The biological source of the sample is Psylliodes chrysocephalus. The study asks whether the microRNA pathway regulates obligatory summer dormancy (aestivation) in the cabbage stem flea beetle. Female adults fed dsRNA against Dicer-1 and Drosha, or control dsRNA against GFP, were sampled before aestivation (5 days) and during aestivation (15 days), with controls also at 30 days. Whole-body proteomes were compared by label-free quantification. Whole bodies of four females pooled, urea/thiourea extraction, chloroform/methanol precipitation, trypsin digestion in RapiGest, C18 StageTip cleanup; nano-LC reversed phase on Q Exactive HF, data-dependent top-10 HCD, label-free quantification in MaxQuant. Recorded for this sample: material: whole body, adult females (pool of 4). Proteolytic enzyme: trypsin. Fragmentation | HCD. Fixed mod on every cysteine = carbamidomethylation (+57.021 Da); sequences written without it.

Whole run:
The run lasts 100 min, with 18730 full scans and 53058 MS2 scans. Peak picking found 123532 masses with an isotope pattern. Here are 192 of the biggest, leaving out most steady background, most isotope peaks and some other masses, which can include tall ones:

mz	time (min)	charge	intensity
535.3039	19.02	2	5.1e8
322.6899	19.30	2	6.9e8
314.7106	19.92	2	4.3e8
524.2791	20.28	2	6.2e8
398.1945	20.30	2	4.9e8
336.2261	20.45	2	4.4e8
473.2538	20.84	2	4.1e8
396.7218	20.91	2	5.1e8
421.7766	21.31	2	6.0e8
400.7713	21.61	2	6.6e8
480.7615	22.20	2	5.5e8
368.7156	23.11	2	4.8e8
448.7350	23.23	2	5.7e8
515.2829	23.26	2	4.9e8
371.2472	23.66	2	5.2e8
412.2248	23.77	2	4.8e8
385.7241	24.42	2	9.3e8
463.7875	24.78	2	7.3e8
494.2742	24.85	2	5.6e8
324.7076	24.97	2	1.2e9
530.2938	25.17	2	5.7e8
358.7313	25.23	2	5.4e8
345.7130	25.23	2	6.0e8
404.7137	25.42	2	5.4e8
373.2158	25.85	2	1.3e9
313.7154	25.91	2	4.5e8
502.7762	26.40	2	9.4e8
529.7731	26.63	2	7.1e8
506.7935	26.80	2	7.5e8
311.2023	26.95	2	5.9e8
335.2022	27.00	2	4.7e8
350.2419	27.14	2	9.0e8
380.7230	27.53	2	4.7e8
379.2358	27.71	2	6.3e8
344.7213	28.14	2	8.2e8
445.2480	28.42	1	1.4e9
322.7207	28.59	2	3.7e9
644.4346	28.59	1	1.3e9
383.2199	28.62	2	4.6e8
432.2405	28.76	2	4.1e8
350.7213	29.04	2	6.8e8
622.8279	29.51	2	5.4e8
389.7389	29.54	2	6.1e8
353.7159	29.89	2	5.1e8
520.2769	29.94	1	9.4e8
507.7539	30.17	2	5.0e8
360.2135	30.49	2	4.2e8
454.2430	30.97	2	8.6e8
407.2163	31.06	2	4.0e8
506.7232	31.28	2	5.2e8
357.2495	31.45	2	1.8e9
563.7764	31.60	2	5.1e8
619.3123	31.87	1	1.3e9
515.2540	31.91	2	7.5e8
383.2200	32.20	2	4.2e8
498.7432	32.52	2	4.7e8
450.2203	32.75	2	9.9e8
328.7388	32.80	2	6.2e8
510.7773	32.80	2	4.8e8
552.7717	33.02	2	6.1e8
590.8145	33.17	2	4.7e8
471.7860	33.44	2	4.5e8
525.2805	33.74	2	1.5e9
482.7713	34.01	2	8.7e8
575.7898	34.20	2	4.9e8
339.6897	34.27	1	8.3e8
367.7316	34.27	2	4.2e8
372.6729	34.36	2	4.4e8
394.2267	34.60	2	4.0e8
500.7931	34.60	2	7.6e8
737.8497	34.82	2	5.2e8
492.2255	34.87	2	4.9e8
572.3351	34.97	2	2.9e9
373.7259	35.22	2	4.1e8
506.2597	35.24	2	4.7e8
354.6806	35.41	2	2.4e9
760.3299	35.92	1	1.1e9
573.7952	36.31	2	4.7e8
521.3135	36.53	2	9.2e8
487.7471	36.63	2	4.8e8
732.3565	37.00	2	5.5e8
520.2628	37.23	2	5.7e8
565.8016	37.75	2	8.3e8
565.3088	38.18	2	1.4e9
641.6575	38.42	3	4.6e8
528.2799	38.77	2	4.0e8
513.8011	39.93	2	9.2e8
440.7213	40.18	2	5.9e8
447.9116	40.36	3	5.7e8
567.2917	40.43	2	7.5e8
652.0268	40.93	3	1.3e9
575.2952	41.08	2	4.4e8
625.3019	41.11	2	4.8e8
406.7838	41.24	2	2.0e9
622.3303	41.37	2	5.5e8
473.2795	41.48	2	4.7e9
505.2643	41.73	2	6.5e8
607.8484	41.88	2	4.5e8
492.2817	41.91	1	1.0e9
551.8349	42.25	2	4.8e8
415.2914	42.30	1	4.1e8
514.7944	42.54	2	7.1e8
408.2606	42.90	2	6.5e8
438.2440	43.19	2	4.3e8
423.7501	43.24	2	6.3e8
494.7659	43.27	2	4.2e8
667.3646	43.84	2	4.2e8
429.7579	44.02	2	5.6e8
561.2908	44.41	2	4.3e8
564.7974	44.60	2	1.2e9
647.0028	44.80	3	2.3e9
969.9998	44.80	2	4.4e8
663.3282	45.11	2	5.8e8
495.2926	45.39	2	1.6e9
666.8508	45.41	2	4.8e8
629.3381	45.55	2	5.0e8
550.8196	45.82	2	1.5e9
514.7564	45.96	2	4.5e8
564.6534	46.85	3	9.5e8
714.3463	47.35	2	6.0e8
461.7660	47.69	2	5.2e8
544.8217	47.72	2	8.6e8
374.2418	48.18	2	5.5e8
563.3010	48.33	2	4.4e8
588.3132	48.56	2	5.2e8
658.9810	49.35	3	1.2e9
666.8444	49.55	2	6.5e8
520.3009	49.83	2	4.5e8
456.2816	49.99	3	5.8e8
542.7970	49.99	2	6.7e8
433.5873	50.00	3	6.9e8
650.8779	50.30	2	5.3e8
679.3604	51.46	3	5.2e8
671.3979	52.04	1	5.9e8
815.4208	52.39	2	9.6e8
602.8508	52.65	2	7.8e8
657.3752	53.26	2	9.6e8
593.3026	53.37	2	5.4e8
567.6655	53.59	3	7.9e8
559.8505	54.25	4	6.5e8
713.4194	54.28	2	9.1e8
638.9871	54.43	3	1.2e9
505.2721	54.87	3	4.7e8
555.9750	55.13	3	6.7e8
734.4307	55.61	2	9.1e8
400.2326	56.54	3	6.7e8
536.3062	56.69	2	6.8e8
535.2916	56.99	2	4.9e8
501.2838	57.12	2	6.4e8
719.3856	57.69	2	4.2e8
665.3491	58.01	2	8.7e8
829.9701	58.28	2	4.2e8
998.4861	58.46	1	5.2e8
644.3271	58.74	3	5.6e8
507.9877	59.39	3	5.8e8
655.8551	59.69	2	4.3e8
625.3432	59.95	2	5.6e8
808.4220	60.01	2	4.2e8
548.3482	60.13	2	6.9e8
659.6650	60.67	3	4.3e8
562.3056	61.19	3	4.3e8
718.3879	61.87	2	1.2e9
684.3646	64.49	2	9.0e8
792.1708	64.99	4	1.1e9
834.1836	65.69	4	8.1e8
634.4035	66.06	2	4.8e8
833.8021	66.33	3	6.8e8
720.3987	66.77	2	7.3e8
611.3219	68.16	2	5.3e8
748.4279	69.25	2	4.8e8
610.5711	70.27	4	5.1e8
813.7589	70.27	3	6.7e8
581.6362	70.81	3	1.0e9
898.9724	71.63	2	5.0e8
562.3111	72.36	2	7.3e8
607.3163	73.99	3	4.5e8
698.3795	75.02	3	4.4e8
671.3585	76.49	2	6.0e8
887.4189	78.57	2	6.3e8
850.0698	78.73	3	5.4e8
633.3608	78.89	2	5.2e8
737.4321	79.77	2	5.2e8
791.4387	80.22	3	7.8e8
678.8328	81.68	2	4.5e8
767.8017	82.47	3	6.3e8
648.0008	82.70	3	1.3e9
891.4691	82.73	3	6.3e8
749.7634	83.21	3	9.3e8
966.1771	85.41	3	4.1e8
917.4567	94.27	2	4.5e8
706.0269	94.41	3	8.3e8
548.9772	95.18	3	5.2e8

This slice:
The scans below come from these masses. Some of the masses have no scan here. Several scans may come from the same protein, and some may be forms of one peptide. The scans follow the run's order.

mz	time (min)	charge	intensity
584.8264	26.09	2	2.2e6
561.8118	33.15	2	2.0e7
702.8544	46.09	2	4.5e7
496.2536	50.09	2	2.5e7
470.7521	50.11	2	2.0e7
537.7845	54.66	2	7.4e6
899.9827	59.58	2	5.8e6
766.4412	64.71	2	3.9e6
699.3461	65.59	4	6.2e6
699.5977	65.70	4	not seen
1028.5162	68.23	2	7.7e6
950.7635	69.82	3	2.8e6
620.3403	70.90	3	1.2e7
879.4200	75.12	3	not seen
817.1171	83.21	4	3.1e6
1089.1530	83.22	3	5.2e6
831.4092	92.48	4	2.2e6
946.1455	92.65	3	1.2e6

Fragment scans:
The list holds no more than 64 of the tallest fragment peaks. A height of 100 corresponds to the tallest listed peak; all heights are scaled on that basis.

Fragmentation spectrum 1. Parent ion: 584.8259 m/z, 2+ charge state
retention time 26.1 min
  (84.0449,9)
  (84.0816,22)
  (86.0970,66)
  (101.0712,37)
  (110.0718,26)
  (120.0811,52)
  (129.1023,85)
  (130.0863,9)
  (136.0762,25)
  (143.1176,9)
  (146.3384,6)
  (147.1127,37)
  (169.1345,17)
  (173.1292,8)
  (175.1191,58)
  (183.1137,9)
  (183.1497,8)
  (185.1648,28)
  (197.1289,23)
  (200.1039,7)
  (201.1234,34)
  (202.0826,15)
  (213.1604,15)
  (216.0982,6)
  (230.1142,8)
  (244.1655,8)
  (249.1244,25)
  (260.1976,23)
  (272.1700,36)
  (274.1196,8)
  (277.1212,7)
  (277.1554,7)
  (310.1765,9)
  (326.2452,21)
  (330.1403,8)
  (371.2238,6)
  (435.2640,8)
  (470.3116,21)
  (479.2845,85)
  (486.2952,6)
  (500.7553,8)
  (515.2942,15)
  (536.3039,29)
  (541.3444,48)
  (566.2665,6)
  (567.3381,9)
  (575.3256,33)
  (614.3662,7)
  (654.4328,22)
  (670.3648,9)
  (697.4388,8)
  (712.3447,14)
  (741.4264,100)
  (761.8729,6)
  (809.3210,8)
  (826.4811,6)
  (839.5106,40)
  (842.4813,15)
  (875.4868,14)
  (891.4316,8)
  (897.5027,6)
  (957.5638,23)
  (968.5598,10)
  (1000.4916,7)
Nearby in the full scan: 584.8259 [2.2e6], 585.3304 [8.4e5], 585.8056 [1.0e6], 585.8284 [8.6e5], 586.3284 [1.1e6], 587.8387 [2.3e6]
Best hit: NSQGQIGLVPR (confidence 0.80); alternatively none of these (confidence 0.20)
Ions assigned: imm(L/I) = 86.0970, y1 = 175.1191, y5 = 541.3444, y8 = 839.5106, imm(Q) = 101.0712, y2 = 272.1700, y6 = 654.4328, b2 = 202.0826, imm(Q-NH3) = 84.0449, b3 = 330.1403

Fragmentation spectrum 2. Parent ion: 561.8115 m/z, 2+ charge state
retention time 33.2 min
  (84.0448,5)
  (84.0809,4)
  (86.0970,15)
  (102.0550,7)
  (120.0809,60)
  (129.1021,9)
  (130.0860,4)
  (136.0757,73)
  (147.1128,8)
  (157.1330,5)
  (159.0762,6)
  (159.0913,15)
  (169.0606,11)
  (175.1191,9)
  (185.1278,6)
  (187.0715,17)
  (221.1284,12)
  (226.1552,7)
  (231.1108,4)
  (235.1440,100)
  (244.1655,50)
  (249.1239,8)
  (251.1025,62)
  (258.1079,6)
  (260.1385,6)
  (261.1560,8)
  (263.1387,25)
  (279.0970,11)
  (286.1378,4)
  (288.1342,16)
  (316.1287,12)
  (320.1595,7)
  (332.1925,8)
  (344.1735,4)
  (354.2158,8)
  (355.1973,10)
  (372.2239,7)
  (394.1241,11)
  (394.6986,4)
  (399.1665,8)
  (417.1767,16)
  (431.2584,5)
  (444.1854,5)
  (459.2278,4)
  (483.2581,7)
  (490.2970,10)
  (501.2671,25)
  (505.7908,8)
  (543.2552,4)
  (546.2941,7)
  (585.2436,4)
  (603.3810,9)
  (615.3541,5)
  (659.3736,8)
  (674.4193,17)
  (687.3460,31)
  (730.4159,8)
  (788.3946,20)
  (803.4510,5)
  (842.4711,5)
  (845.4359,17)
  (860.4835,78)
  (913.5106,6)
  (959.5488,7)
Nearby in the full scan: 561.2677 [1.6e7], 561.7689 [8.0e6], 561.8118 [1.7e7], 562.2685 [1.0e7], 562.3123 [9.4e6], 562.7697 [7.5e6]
Best hit: YVGEAITLTR (confidence 0.99)
Ions assigned: a2 = 235.1440, y8 = 860.4835, imm(Y) = 136.0757, b2 = 263.1387, y6 = 674.4193, imm(L/I) = 86.0970, y4 = 490.2970, y1 = 175.1191, y5 = 603.3810, b3 = 320.1595, y9 = 959.5488, imm(E) = 102.0550, y3-NH3 = 372.2239, internal GEA = 258.1079, y8-H2O = 842.4711, imm(E-H2O) = 84.0448, internal VGE = 286.1378

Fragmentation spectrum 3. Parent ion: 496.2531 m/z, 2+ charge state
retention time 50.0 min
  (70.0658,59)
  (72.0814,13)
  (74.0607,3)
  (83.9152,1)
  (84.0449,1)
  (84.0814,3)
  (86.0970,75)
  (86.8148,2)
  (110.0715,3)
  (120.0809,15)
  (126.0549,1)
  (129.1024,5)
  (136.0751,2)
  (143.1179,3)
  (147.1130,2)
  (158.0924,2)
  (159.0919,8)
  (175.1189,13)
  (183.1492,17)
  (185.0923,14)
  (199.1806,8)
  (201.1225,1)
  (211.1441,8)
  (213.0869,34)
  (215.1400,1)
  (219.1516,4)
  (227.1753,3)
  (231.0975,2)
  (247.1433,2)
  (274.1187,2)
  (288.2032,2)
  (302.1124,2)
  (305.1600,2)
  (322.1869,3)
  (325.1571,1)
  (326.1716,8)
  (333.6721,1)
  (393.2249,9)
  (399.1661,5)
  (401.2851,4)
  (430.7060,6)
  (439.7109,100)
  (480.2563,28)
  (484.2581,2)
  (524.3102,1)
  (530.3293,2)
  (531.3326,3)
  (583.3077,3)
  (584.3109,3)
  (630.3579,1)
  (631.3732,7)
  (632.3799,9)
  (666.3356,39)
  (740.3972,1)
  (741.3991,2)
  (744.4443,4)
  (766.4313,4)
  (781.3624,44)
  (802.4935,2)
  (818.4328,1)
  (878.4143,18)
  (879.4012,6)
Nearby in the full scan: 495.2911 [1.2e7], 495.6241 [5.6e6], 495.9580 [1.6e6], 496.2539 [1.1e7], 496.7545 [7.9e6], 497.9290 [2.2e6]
Best hit: LPDWSAFR (confidence 0.99)
Ions assigned: y7++ = 439.7109, imm(L/I) = 86.0970, imm(P) = 70.0658, y6 = 781.3624, y5 = 666.3356, internal PD = 213.0869, y4 = 480.2563, y7 = 878.4143, a2 = 183.1492, imm(F) = 120.0809, internal PD-CO = 185.0923, y1 = 175.1189, y3 = 393.2249, b2 = 211.1441, imm(W) = 159.0919, b3 = 326.1716, y7-H2O++ = 430.7060, internal PDW = 399.1661, y2 = 322.1869, internal WS = 274.1187, y1-NH3 = 158.0924, y2-NH3 = 305.1600, internal DW = 302.1124, y5++ = 333.6721, y5-NH3++ = 325.1571
Likely also present: KEPLDVGITEIIR, 3+, precursor 494.96. Ions: y2 = 288.2032, y3 = 401.2851, y4 = 530.3293, b5 = 583.3077, y5 = 631.3732

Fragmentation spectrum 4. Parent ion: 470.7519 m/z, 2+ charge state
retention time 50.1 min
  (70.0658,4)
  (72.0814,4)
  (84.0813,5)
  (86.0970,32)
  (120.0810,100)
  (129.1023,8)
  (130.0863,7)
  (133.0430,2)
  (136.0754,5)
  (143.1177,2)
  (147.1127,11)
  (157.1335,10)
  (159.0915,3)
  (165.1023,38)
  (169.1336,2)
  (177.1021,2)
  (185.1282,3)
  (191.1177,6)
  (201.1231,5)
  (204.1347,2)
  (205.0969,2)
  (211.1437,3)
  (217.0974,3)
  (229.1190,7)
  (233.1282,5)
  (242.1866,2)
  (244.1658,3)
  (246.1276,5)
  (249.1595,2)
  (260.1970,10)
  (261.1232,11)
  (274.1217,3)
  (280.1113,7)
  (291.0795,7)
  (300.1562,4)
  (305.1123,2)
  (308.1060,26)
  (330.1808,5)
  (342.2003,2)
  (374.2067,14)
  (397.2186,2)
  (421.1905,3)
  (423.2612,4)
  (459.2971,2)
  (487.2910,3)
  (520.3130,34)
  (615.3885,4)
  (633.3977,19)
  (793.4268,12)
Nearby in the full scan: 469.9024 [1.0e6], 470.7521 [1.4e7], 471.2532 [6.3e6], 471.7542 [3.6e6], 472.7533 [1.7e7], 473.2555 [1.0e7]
Best hit: FCLPYLK (confidence 0.99)
Ions assigned: imm(F) = 120.0810, y4 = 520.3130, imm(L/I) = 86.0970, b2 = 308.1060, y5 = 633.3977, internal LPY = 374.2067, y6 = 793.4268, y1 = 147.1127, internal PY = 261.1232, y2 = 260.1970, y1-H2O = 129.1023, y1-NH3 = 130.0863, a2 = 280.1113, imm(Y) = 136.0754, imm(K-NH3) = 84.0813, internal PY-CO = 233.1282, internal CL-CO = 246.1276, y3 = 423.2612, imm(P) = 70.0658, internal LPYL = 487.2910, internal LP = 211.1437, internal CL = 274.1217, b3 = 421.1905, y6++ = 397.2186, y2-H2O = 242.1866, imm(C(cam)) = 133.0430

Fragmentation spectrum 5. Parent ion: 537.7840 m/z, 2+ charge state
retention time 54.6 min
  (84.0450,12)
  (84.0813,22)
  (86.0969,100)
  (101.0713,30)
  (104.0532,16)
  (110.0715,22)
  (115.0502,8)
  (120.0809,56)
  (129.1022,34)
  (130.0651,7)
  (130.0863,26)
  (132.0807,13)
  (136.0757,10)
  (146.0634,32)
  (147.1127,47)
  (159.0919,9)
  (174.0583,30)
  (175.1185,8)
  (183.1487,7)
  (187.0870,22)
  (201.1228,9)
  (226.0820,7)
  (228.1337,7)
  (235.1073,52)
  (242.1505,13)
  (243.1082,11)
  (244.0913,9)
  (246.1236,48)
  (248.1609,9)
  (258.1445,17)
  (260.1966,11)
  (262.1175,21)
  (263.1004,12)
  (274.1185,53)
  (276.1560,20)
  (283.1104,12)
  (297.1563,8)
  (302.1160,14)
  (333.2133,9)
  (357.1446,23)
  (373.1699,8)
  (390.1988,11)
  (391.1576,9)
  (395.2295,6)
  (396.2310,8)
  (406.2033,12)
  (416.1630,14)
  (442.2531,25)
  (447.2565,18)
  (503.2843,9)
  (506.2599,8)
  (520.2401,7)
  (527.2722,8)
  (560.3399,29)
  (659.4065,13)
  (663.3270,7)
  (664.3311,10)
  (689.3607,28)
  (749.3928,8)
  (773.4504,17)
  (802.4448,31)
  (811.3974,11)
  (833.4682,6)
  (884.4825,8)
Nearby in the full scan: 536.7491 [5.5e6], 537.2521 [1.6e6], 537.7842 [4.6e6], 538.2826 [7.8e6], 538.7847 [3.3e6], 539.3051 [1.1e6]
Best hit: [+42.0106]-MQNVINSVK (confidence 0.99)
Ions assigned: imm(L/I) = 86.0969, a2 = 274.1185, y1 = 147.1127, y1-H2O = 129.1022, a1 = 146.0634, imm(Q) = 101.0713, b1 = 174.0583, y5 = 560.3399, y1-NH3 = 130.0863, y8-H2O++ = 442.2531, imm(K-NH3) = 84.0813, y4 = 447.2565, y7 = 773.4504, imm(M) = 104.0532, b3 = 416.1630, b2 = 302.1160, y6 = 659.4065, imm(Q-NH3) = 84.0450, y3 = 333.2133, y8-NH3 = 884.4825

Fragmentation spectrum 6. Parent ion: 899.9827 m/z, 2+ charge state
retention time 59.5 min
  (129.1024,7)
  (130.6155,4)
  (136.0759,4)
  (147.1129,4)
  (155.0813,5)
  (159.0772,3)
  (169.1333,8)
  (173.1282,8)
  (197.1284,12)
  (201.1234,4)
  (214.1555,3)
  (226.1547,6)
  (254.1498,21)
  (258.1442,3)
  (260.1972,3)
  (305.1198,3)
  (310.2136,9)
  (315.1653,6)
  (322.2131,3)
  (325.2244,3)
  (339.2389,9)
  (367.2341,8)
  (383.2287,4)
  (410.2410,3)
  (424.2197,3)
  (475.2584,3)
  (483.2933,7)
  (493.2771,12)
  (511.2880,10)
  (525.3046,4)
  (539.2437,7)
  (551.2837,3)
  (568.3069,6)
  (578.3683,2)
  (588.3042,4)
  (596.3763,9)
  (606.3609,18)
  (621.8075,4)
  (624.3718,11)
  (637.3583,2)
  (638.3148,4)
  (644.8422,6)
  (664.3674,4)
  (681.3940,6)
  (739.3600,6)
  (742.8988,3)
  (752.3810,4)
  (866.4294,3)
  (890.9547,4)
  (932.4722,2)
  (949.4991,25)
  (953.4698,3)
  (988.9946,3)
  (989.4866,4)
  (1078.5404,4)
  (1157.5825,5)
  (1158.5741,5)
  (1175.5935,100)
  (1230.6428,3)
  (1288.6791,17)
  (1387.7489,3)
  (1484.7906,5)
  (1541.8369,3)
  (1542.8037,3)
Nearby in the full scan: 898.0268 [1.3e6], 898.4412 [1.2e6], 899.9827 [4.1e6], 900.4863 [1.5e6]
Best hit: TGVGPVLPEPLTVDNYK (confidence 0.99)
Ions assigned: y10 = 1175.5935, y8 = 949.4991, internal VGP = 254.1498, b7-H2O = 606.3609, y11 = 1288.6791, internal PV = 197.1284, b6-H2O = 493.2771, b7 = 624.3718, b6 = 511.2880, a7 = 596.3763, internal PVL = 310.2136, internal GPVL = 367.2341, internal TV-CO = 173.1282, internal PV-CO = 169.1333, y4 = 539.2437, a6 = 483.2933, y1-H2O = 129.1024, y11++ = 644.8422, y6 = 739.3600, b4 = 315.1653, y10-NH3 = 1158.5741, internal GP = 155.0813, y13 = 1484.7906, y10-H2O = 1157.5825, internal TV = 201.1234, y1 = 147.1129, y5 = 638.3148, y9 = 1078.5404, y10++ = 588.3042, imm(Y) = 136.0759, y3 = 424.2197, y13++ = 742.8988, b3 = 258.1442, b2 = 159.0772, y8++ = 475.2584, y12 = 1387.7489, internal PEPLTV = 637.3583, y8-NH3 = 932.4722

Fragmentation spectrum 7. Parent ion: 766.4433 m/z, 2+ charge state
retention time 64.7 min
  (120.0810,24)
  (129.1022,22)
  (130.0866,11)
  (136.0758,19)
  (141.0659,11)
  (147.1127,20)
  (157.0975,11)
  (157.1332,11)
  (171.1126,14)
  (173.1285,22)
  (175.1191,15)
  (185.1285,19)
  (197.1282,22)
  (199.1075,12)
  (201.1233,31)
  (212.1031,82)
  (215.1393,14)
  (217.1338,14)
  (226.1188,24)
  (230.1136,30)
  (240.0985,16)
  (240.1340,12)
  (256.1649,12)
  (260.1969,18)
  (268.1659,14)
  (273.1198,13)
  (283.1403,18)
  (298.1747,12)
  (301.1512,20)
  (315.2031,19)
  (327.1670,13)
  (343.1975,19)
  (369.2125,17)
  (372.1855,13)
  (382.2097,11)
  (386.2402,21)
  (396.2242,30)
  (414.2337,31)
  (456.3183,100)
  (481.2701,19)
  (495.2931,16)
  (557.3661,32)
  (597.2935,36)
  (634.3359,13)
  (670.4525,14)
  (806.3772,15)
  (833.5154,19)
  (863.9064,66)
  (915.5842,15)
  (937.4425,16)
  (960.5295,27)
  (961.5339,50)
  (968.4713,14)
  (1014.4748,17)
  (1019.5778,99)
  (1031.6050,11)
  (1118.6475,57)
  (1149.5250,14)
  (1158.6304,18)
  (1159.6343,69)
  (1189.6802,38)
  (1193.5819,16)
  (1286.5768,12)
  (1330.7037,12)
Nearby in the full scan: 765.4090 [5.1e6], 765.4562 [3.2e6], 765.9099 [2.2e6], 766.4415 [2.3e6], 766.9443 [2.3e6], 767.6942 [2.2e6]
Best hit: GTALAVGEYLTPVLK (confidence 0.99)
Ions assigned: y4 = 456.3183, y9 = 1019.5778, b3-H2O = 212.1031, y10 = 1118.6475, y11 = 1189.6802, y5 = 557.3661, b5 = 414.2337, b5-H2O = 396.2242, b3 = 230.1136, internal PV = 197.1282, y1-H2O = 129.1022, a5 = 386.2402, y1 = 147.1127, b4 = 343.1975, y7 = 833.5154, imm(Y) = 136.0758, a4 = 315.2031, internal AL = 185.1285, y2 = 260.1969, b6-H2O = 495.2931, internal AV = 171.1126, internal LT = 215.1393, y6 = 670.4525, internal TP = 199.1075, internal ALA = 256.1649, internal TPV = 298.1747, b2-H2O = 141.0659, internal VG = 157.0975, internal AL-CO = 157.1332, y1-NH3 = 130.0866

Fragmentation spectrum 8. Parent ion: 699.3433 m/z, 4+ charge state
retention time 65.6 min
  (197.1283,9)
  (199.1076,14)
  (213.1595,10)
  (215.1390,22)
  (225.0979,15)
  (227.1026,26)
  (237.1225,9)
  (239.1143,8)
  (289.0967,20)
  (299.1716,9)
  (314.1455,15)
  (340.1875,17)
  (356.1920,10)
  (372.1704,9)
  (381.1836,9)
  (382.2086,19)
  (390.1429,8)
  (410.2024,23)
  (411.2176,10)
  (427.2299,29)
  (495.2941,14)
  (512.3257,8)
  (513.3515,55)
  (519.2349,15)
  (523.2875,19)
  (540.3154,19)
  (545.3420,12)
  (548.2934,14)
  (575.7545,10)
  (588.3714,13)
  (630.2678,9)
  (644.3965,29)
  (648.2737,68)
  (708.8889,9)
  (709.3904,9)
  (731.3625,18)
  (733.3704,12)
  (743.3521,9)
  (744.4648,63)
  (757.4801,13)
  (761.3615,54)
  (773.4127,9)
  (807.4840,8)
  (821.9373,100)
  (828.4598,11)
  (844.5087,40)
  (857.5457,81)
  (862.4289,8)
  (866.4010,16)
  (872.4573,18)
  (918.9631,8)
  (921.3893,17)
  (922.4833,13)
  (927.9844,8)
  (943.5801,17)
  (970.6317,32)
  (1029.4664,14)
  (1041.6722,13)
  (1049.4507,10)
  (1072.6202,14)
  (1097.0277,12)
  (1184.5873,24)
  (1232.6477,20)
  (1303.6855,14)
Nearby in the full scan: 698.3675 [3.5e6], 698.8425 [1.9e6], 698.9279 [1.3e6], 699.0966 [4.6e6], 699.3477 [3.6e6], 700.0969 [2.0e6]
Best hit: HSFFEICQTPELACEVSLMPIKR isolated at M+2 (confidence 0.99)
Ions assigned: y14++ = 821.9373, b5 = 648.2737, y4 = 513.3515, b6 = 761.3615, y7 = 844.5087, y5 = 644.3965, internal PE = 227.1026, internal CQ = 289.0967, y10 = 1232.6477, y15++ = 872.4573, internal PEL = 340.1875, y8 = 943.5801, b7 = 921.3893, b2 = 225.0979, b4 = 519.2349, y11 = 1303.6855, internal TP = 199.1076, y14+++ = 548.2934, y9 = 1072.6202, y6 = 757.4801, a6 = 733.3704, b8 = 1049.4507, b9++ = 575.7545, y12++ isotope = 709.3904, b3 = 372.1704, y12++ = 708.8889, b6-H2O = 743.3521, b5-H2O = 630.2678, y13++ = 773.4127, b6++ = 381.1836, y16-NH3++ = 927.9844, internal CQT = 390.1429

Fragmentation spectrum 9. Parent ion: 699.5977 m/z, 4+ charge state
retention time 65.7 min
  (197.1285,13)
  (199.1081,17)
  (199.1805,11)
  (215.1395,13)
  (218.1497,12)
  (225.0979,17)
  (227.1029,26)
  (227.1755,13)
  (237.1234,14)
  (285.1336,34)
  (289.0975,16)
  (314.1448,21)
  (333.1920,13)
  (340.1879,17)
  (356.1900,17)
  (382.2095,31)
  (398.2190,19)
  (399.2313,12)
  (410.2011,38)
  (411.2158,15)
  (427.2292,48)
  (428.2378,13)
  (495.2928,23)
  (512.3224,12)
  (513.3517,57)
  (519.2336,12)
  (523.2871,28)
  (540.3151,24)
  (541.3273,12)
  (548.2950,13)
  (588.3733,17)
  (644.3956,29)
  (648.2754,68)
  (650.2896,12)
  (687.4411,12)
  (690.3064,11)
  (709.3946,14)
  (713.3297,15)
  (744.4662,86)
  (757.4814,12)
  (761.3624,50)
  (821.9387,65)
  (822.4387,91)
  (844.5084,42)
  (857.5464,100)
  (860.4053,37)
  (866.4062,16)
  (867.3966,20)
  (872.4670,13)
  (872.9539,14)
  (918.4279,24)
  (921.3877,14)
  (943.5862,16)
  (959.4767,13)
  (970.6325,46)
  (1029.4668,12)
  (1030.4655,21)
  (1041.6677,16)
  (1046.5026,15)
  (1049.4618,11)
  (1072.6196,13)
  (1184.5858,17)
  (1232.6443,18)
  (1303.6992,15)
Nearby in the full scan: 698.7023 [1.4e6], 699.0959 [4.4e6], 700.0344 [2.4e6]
Best hit: HSFFEICQTPELACEVSLMPIKR isolated at M+3 (confidence 0.99)
Ions assigned: y14++ isotope = 822.4387, b5 = 648.2754, y14++ = 821.9387, y4 = 513.3517, b6 = 761.3624, y7 = 844.5084, y5 = 644.3956, y10 = 1232.6443, b2 = 225.0979, internal PEL = 340.1879, y8 = 943.5862, y11 = 1303.6992, b7 = 921.3877, y9 = 1072.6196, y14+++ = 548.2950, y15++ = 872.4670, b4 = 519.2336, y6 = 757.4814, b8 = 1049.4618

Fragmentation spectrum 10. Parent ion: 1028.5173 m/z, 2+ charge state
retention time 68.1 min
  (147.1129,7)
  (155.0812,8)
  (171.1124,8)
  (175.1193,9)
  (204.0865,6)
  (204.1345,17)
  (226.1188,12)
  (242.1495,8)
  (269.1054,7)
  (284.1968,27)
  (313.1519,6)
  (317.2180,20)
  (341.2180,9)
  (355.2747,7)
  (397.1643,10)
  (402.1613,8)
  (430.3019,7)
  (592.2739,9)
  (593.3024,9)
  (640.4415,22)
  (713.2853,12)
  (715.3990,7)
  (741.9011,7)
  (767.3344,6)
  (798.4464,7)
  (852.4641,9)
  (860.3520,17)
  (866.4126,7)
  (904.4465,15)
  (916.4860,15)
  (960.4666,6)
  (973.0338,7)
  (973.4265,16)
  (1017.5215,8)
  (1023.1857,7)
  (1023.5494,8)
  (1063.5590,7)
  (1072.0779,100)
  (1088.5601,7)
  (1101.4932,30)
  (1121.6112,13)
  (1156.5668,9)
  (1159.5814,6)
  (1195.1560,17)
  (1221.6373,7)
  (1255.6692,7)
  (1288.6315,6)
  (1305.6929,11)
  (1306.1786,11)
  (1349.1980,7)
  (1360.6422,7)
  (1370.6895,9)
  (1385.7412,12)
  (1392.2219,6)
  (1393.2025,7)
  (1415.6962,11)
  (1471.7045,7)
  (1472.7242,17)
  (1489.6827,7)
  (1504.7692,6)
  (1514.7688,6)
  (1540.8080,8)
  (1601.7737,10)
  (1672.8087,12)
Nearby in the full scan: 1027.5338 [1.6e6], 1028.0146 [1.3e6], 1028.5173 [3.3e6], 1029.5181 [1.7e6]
Best hit: SEDALGLTITDNGAGYAFIK (confidence 0.25); alternatively SENALGLTITDNGAGYAFIK isolated at M+1 (confidence 0.25); alternatively SSYVRGLFM[+15.9949]TFNLFTTR (confidence 0.15); alternatively SEN[+0.9840]ALGLTITDNGAGYAFIK (confidence 0.05); alternatively none of these (confidence 0.30)
Ions assigned (best match): y13 = 1370.6895, y11 = 1156.5668, y15 = 1540.8080, y1 = 147.1129

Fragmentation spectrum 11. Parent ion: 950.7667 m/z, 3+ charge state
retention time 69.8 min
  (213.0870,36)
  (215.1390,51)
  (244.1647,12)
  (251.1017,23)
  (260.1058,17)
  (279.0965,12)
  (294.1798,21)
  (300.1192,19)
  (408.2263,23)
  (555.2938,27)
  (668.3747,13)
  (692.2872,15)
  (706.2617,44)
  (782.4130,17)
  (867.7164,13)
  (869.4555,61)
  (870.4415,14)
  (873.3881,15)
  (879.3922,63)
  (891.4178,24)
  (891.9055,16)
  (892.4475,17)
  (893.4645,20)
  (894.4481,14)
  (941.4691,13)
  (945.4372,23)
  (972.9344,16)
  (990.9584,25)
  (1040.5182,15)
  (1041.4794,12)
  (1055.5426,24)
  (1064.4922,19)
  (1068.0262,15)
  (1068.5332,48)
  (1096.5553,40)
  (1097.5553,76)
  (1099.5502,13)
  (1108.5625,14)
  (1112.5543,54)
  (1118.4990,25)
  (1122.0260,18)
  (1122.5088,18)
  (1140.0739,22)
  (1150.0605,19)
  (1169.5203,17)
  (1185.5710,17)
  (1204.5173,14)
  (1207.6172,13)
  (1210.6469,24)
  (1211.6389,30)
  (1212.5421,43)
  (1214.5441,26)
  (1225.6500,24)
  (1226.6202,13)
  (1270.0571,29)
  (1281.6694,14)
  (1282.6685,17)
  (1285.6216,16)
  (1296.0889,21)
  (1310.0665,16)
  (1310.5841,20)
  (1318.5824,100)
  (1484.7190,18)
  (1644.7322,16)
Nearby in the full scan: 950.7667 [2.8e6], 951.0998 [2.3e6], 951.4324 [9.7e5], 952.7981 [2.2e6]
Best hit: LTPDSTYQYHCGSDLGWSNLFNFK (confidence 0.99)
Ions assigned: y22++ = 1318.5824, y22+++ = 879.3922, y7 = 869.4555, y9 = 1112.5543, b2 = 215.1390, y20++ = 1212.5421, y21++ = 1270.0571, y4 = 555.2938, y18++ = 1118.4990, y8 = 1055.5426, y10 = 1225.6500, y15++ = 891.4178, y3 = 408.2263, y2 = 294.1798, internal PDS = 300.1192, y13 = 1484.7190, y6 = 782.4130, y14 = 1644.7322, y22-NH3++ = 1310.0665, y16++ = 972.9344, internal PDSTYQ = 692.2872, y10-H2O = 1207.6172, y5 = 668.3747

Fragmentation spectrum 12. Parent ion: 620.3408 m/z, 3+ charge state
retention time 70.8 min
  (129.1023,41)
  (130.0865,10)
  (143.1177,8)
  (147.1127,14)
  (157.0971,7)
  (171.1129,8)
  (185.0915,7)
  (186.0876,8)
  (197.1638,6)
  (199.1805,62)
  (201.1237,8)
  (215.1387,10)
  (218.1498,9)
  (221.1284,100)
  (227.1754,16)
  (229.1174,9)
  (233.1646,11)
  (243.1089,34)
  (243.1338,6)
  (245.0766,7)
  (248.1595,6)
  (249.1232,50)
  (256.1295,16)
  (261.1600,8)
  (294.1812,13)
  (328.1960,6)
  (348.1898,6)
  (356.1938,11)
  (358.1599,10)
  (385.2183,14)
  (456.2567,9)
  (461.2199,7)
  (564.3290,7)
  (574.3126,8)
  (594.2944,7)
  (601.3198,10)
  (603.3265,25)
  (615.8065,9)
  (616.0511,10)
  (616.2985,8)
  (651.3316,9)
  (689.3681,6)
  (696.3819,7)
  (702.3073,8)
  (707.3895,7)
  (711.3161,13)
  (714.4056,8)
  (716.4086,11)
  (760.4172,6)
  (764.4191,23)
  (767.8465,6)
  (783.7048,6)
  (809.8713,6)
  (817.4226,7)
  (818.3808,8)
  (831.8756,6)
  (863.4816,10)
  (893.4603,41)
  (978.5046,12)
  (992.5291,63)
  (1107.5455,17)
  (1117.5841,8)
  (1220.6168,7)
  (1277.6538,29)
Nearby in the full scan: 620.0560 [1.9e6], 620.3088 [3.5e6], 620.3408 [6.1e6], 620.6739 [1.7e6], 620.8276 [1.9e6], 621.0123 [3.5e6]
Best hit: LLGGQIGLEDFIFAHTK (confidence 0.99)
Ions assigned: a2 = 199.1805, y1-H2O = 129.1023, internal GGQ = 243.1089, y11 = 1277.6538, y5 = 603.3265, y9 = 1107.5455, b2 = 227.1754, y1 = 147.1127, y3 = 385.2183, y8 = 978.5046, y6 = 716.4086, internal LGGQ = 356.1938, y7 = 863.4816, internal LED = 358.1599, y1-NH3 = 130.0865, y4 = 456.2567, y2 = 248.1595
Likely also present: TFVELDEIFK, 2+, precursor 620.83. Ions: b2 = 249.1232, y2 = 294.1812, b3 = 348.1898, y5 = 651.3316, y6 = 764.4191, y7 = 893.4603, y8 = 992.5291

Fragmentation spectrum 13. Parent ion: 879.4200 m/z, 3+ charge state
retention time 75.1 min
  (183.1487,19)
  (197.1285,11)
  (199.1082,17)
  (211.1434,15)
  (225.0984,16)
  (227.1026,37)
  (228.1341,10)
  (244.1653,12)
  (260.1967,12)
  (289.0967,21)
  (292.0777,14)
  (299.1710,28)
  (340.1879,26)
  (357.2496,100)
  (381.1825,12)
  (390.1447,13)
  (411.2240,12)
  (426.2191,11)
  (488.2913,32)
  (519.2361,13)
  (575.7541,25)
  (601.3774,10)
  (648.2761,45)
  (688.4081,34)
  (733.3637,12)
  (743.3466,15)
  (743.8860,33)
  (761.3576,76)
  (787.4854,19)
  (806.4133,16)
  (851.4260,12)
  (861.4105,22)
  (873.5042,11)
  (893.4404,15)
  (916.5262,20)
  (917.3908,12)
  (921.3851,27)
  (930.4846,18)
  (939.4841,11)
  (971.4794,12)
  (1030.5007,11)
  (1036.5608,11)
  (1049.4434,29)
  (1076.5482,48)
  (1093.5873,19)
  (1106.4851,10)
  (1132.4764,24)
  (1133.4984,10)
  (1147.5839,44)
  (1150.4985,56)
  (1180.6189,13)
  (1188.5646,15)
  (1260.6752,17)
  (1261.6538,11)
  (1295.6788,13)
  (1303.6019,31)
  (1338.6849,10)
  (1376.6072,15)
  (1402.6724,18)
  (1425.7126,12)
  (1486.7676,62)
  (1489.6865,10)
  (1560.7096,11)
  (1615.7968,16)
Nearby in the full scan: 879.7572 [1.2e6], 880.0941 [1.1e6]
Best hit: HSFFEICQTPELACEVSLMPIK (confidence 0.99)
Ions assigned: y3 = 357.2496, b6 = 761.3576, y13 = 1486.7676, b9 = 1150.4985, y9 = 1076.5482, b5 = 648.2761, y10 = 1147.5839, internal PE = 227.1026, y6 = 688.4081, y13++ = 743.8860, y4 = 488.2913, b8 = 1049.4434, b7 = 921.3851, internal PEL = 340.1879, b9++ = 575.7541, b9-H2O = 1132.4764, internal CQ = 289.0967, y8 = 916.5262, internal PI-CO = 183.1487, y7 = 787.4854, internal TP = 199.1082, y11 = 1260.6752, b2 = 225.0984, b11 = 1376.6072, b6-H2O = 743.3466, internal PI = 211.1434, internal CQT = 390.1447, b4 = 519.2361, y2 = 260.1967, internal PELA = 411.2240, b6++ = 381.1825, a6 = 733.3637, b13 = 1560.7096, b12 = 1489.6865, y5 = 601.3774

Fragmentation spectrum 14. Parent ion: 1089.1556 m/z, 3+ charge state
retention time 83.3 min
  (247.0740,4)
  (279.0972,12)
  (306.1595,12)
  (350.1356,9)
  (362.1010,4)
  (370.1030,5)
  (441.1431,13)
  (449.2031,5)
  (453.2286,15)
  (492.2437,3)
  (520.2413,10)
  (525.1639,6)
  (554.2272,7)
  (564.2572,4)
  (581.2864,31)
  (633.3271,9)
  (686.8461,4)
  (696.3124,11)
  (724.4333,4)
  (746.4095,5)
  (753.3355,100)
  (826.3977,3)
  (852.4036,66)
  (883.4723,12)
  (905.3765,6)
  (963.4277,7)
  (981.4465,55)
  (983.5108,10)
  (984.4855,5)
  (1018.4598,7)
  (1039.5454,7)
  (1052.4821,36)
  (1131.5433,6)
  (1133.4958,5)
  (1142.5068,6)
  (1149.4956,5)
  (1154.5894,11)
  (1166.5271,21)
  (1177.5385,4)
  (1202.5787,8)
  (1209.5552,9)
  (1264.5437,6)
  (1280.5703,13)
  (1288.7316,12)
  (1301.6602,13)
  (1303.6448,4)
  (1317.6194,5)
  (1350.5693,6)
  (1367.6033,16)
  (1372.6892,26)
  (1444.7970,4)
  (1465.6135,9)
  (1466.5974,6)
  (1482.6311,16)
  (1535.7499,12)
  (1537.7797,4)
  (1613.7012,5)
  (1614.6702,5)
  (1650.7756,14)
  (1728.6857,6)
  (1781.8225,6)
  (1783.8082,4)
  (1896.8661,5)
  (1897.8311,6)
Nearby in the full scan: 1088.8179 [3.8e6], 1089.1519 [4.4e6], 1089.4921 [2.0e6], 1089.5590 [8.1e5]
Best hit: GLYDAILHVGDFAYDMDSNNAEVGDQFMR isolated at M+2 (confidence 0.99)
Ions assigned: y6 = 753.3355, y7 = 852.4036, y8 = 981.4465, y9 = 1052.4821, y4 = 581.2864, b13 = 1372.6892, y10 = 1166.5271, y13 = 1482.6311, y12 = 1367.6033, y3 = 453.2286, b15 = 1650.7756, y11 = 1280.5703, b12 = 1301.6602, b8 = 883.4723, b14 = 1535.7499, internal YD = 279.0972, y2 = 306.1595, b11 = 1154.5894, y5 = 696.3124, b5 = 520.2413, b6 = 633.3271, internal YDA = 350.1356, y8-H2O = 963.4277, b16 = 1781.8225, y15 = 1728.6857, internal YDMD = 525.1639, y12-NH3 = 1350.5693, b7 = 746.4095, y10-NH3 = 1149.4956, b4 = 449.2031, b21-NH3++ = 1133.4958, internal DMD = 362.1010, internal DM = 247.0740, y4-NH3 = 564.2572, b13++ = 686.8461, a5 = 492.2437

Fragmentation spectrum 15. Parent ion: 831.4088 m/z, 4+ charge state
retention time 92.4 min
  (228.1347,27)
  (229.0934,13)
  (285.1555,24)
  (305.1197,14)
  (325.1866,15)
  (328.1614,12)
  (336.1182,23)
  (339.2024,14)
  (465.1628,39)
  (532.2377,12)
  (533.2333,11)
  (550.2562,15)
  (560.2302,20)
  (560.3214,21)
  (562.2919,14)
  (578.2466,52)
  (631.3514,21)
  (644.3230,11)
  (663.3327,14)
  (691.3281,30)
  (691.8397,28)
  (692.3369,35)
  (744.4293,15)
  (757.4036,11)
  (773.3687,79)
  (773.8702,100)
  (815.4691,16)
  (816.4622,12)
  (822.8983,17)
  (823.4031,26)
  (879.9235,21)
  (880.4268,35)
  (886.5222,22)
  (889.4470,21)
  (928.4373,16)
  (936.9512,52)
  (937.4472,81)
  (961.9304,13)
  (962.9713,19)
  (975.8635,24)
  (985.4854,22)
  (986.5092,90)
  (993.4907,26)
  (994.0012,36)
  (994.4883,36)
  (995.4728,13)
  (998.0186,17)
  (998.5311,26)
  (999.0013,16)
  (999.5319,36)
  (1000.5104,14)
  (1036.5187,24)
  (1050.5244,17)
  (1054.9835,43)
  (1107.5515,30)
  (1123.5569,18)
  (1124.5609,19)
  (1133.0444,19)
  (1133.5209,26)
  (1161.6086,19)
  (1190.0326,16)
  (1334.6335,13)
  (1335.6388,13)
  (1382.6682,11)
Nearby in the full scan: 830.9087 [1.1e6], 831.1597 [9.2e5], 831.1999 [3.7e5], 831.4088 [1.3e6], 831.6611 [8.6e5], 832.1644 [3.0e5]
Best hit: unidentified

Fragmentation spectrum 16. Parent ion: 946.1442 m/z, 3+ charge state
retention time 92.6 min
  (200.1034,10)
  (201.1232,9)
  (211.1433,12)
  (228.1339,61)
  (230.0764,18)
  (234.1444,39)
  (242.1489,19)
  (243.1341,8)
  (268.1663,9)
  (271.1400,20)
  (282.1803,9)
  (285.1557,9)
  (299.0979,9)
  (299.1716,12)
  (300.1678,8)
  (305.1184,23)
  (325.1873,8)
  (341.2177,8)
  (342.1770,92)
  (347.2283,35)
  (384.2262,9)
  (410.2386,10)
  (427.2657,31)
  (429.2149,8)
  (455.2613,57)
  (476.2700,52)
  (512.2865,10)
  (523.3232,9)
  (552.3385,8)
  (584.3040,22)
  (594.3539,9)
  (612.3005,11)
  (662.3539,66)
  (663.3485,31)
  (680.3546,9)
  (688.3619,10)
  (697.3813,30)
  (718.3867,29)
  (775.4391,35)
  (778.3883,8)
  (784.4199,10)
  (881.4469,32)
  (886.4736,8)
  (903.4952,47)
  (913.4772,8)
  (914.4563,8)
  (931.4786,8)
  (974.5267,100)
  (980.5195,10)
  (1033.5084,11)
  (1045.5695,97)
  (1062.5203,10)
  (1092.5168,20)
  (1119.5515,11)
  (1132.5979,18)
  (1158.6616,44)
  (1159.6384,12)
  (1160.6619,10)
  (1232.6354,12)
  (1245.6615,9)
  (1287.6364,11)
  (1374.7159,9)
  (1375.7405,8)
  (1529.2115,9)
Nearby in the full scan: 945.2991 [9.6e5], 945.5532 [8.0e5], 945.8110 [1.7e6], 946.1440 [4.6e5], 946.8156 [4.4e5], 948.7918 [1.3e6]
Best hit: INNILESFMGINDSELAAQIWELSK isolated at M+1 (confidence 0.85); alternatively INNILESFMGIN[+0.9840]DSELAAQIWELSK (confidence 0.10)
Ions assigned (best match): y8 = 974.5267, y9 = 1045.5695, b3 = 342.1770, y5 = 662.3539, b2 = 228.1339, b4 = 455.2613, y4 = 476.2700, y7 = 903.4952, y10 = 1158.6616, y2 = 234.1444, y3 = 347.2283, y6 = 775.4391, a4 = 427.2657, b6 = 697.3813, internal AAQ = 271.1400, internal QI = 242.1489, internal ND = 230.0764, b11 = 1232.6354, b10 = 1119.5515, b9 = 1062.5203, b7 = 784.4199, internal AQ = 200.1034, internal LS = 201.1232, y12 = 1374.7159, internal GIN = 285.1557, internal LAAQ = 384.2262, b6-NH3 = 680.3546, b8-H2O = 913.4772, internal NIL = 341.2177, b8-NH3 = 914.4563, internal LE = 243.1341, internal IWE = 429.2149, y7-NH3 = 886.4736, internal IW = 300.1678, b8 = 931.4786

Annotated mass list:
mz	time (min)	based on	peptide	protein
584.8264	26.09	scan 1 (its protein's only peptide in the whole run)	NSQGQIGLVPR (uncertain)	Cytoplasmic protein NCK1 (A0A9P0DBS6), if the peptide is right (rests on one peptide)
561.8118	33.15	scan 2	YVGEAITLTR	Uroporphyrinogen decarboxylase (A0A9P0CQX9)
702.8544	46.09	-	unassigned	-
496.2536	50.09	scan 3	LPDWSAFR	Purple acid phosphatase (A0A9P0CID5)
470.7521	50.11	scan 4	FCLPYLK	Uroporphyrinogen decarboxylase (A0A9P0CQX9)
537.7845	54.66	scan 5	[+42.0106]-MQNVINSVK	Ubiquitin-like-conjugating enzyme ATG3 (A0A9P0CQQ3)
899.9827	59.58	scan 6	TGVGPVLPEPLTVDNYK	Uroporphyrinogen decarboxylase (A0A9P0CQX9)
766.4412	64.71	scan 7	GTALAVGEYLTPVLK	Ubiquitin-like-conjugating enzyme ATG3 (A0A9P0CQQ3)
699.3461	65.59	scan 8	HSFFEICQTPELACEVSLMPIKR isolated at M+2	Uroporphyrinogen decarboxylase (A0A9P0CQX9)
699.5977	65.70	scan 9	HSFFEICQTPELACEVSLMPIKR isolated at M+3	Uroporphyrinogen decarboxylase (A0A9P0CQX9)
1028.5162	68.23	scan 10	SEDALGLTITDNGAGYAFIK (only a guess)	-
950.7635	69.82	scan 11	LTPDSTYQYHCGSDLGWSNLFNFK	Purple acid phosphatase (A0A9P0CID5)
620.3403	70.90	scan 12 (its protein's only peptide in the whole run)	LLGGQIGLEDFIFAHTK	PDZ domain-containing protein (A0A9P0DBZ0) (rests on one peptide)
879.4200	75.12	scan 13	HSFFEICQTPELACEVSLMPIK	Uroporphyrinogen decarboxylase (A0A9P0CQX9)
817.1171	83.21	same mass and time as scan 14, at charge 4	GLYDAILHVGDFAYDMDSNNAEVGDQFMR isolated at M+2	Purple acid phosphatase (A0A9P0CID5)
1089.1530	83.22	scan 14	GLYDAILHVGDFAYDMDSNNAEVGDQFMR isolated at M+2	Purple acid phosphatase (A0A9P0CID5)
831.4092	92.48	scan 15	unassigned	-
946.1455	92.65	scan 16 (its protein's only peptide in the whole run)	INNILESFMGINDSELAAQIWELSK isolated at M+1	PDZ domain-containing protein (A0A9P0DBZ0) (rests on one peptide)

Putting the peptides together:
- Scans 2, 4, 6, 8, 9 and 13: 5 peptides of Uroporphyrinogen decarboxylase (PSYICH_LOCUS4546, A0A9P0CQX9). These scans cover residues 48-70, 97-113, 126-135 and 225-231 of its 356 residues.
- Scans 3, 11 and 14: 3 peptides of Purple acid phosphatase (PSYICH_LOCUS823, A0A9P0CID5). These scans cover residues 93-116, 152-180 and 379-386 of its 450 residues.
- Scans 5 and 7: 2 peptides of Ubiquitin-like-conjugating enzyme ATG3 (PSYICH_LOCUS5057, A0A9P0CQQ3). These scans cover residues 1-24 of its 314 residues.
- Scans 12 and 16: 2 peptides of PDZ domain-containing protein (PSYICH_LOCUS14204, A0A9P0DBZ0). These scans cover residues 94-110 and 248-272 of its 314 residues.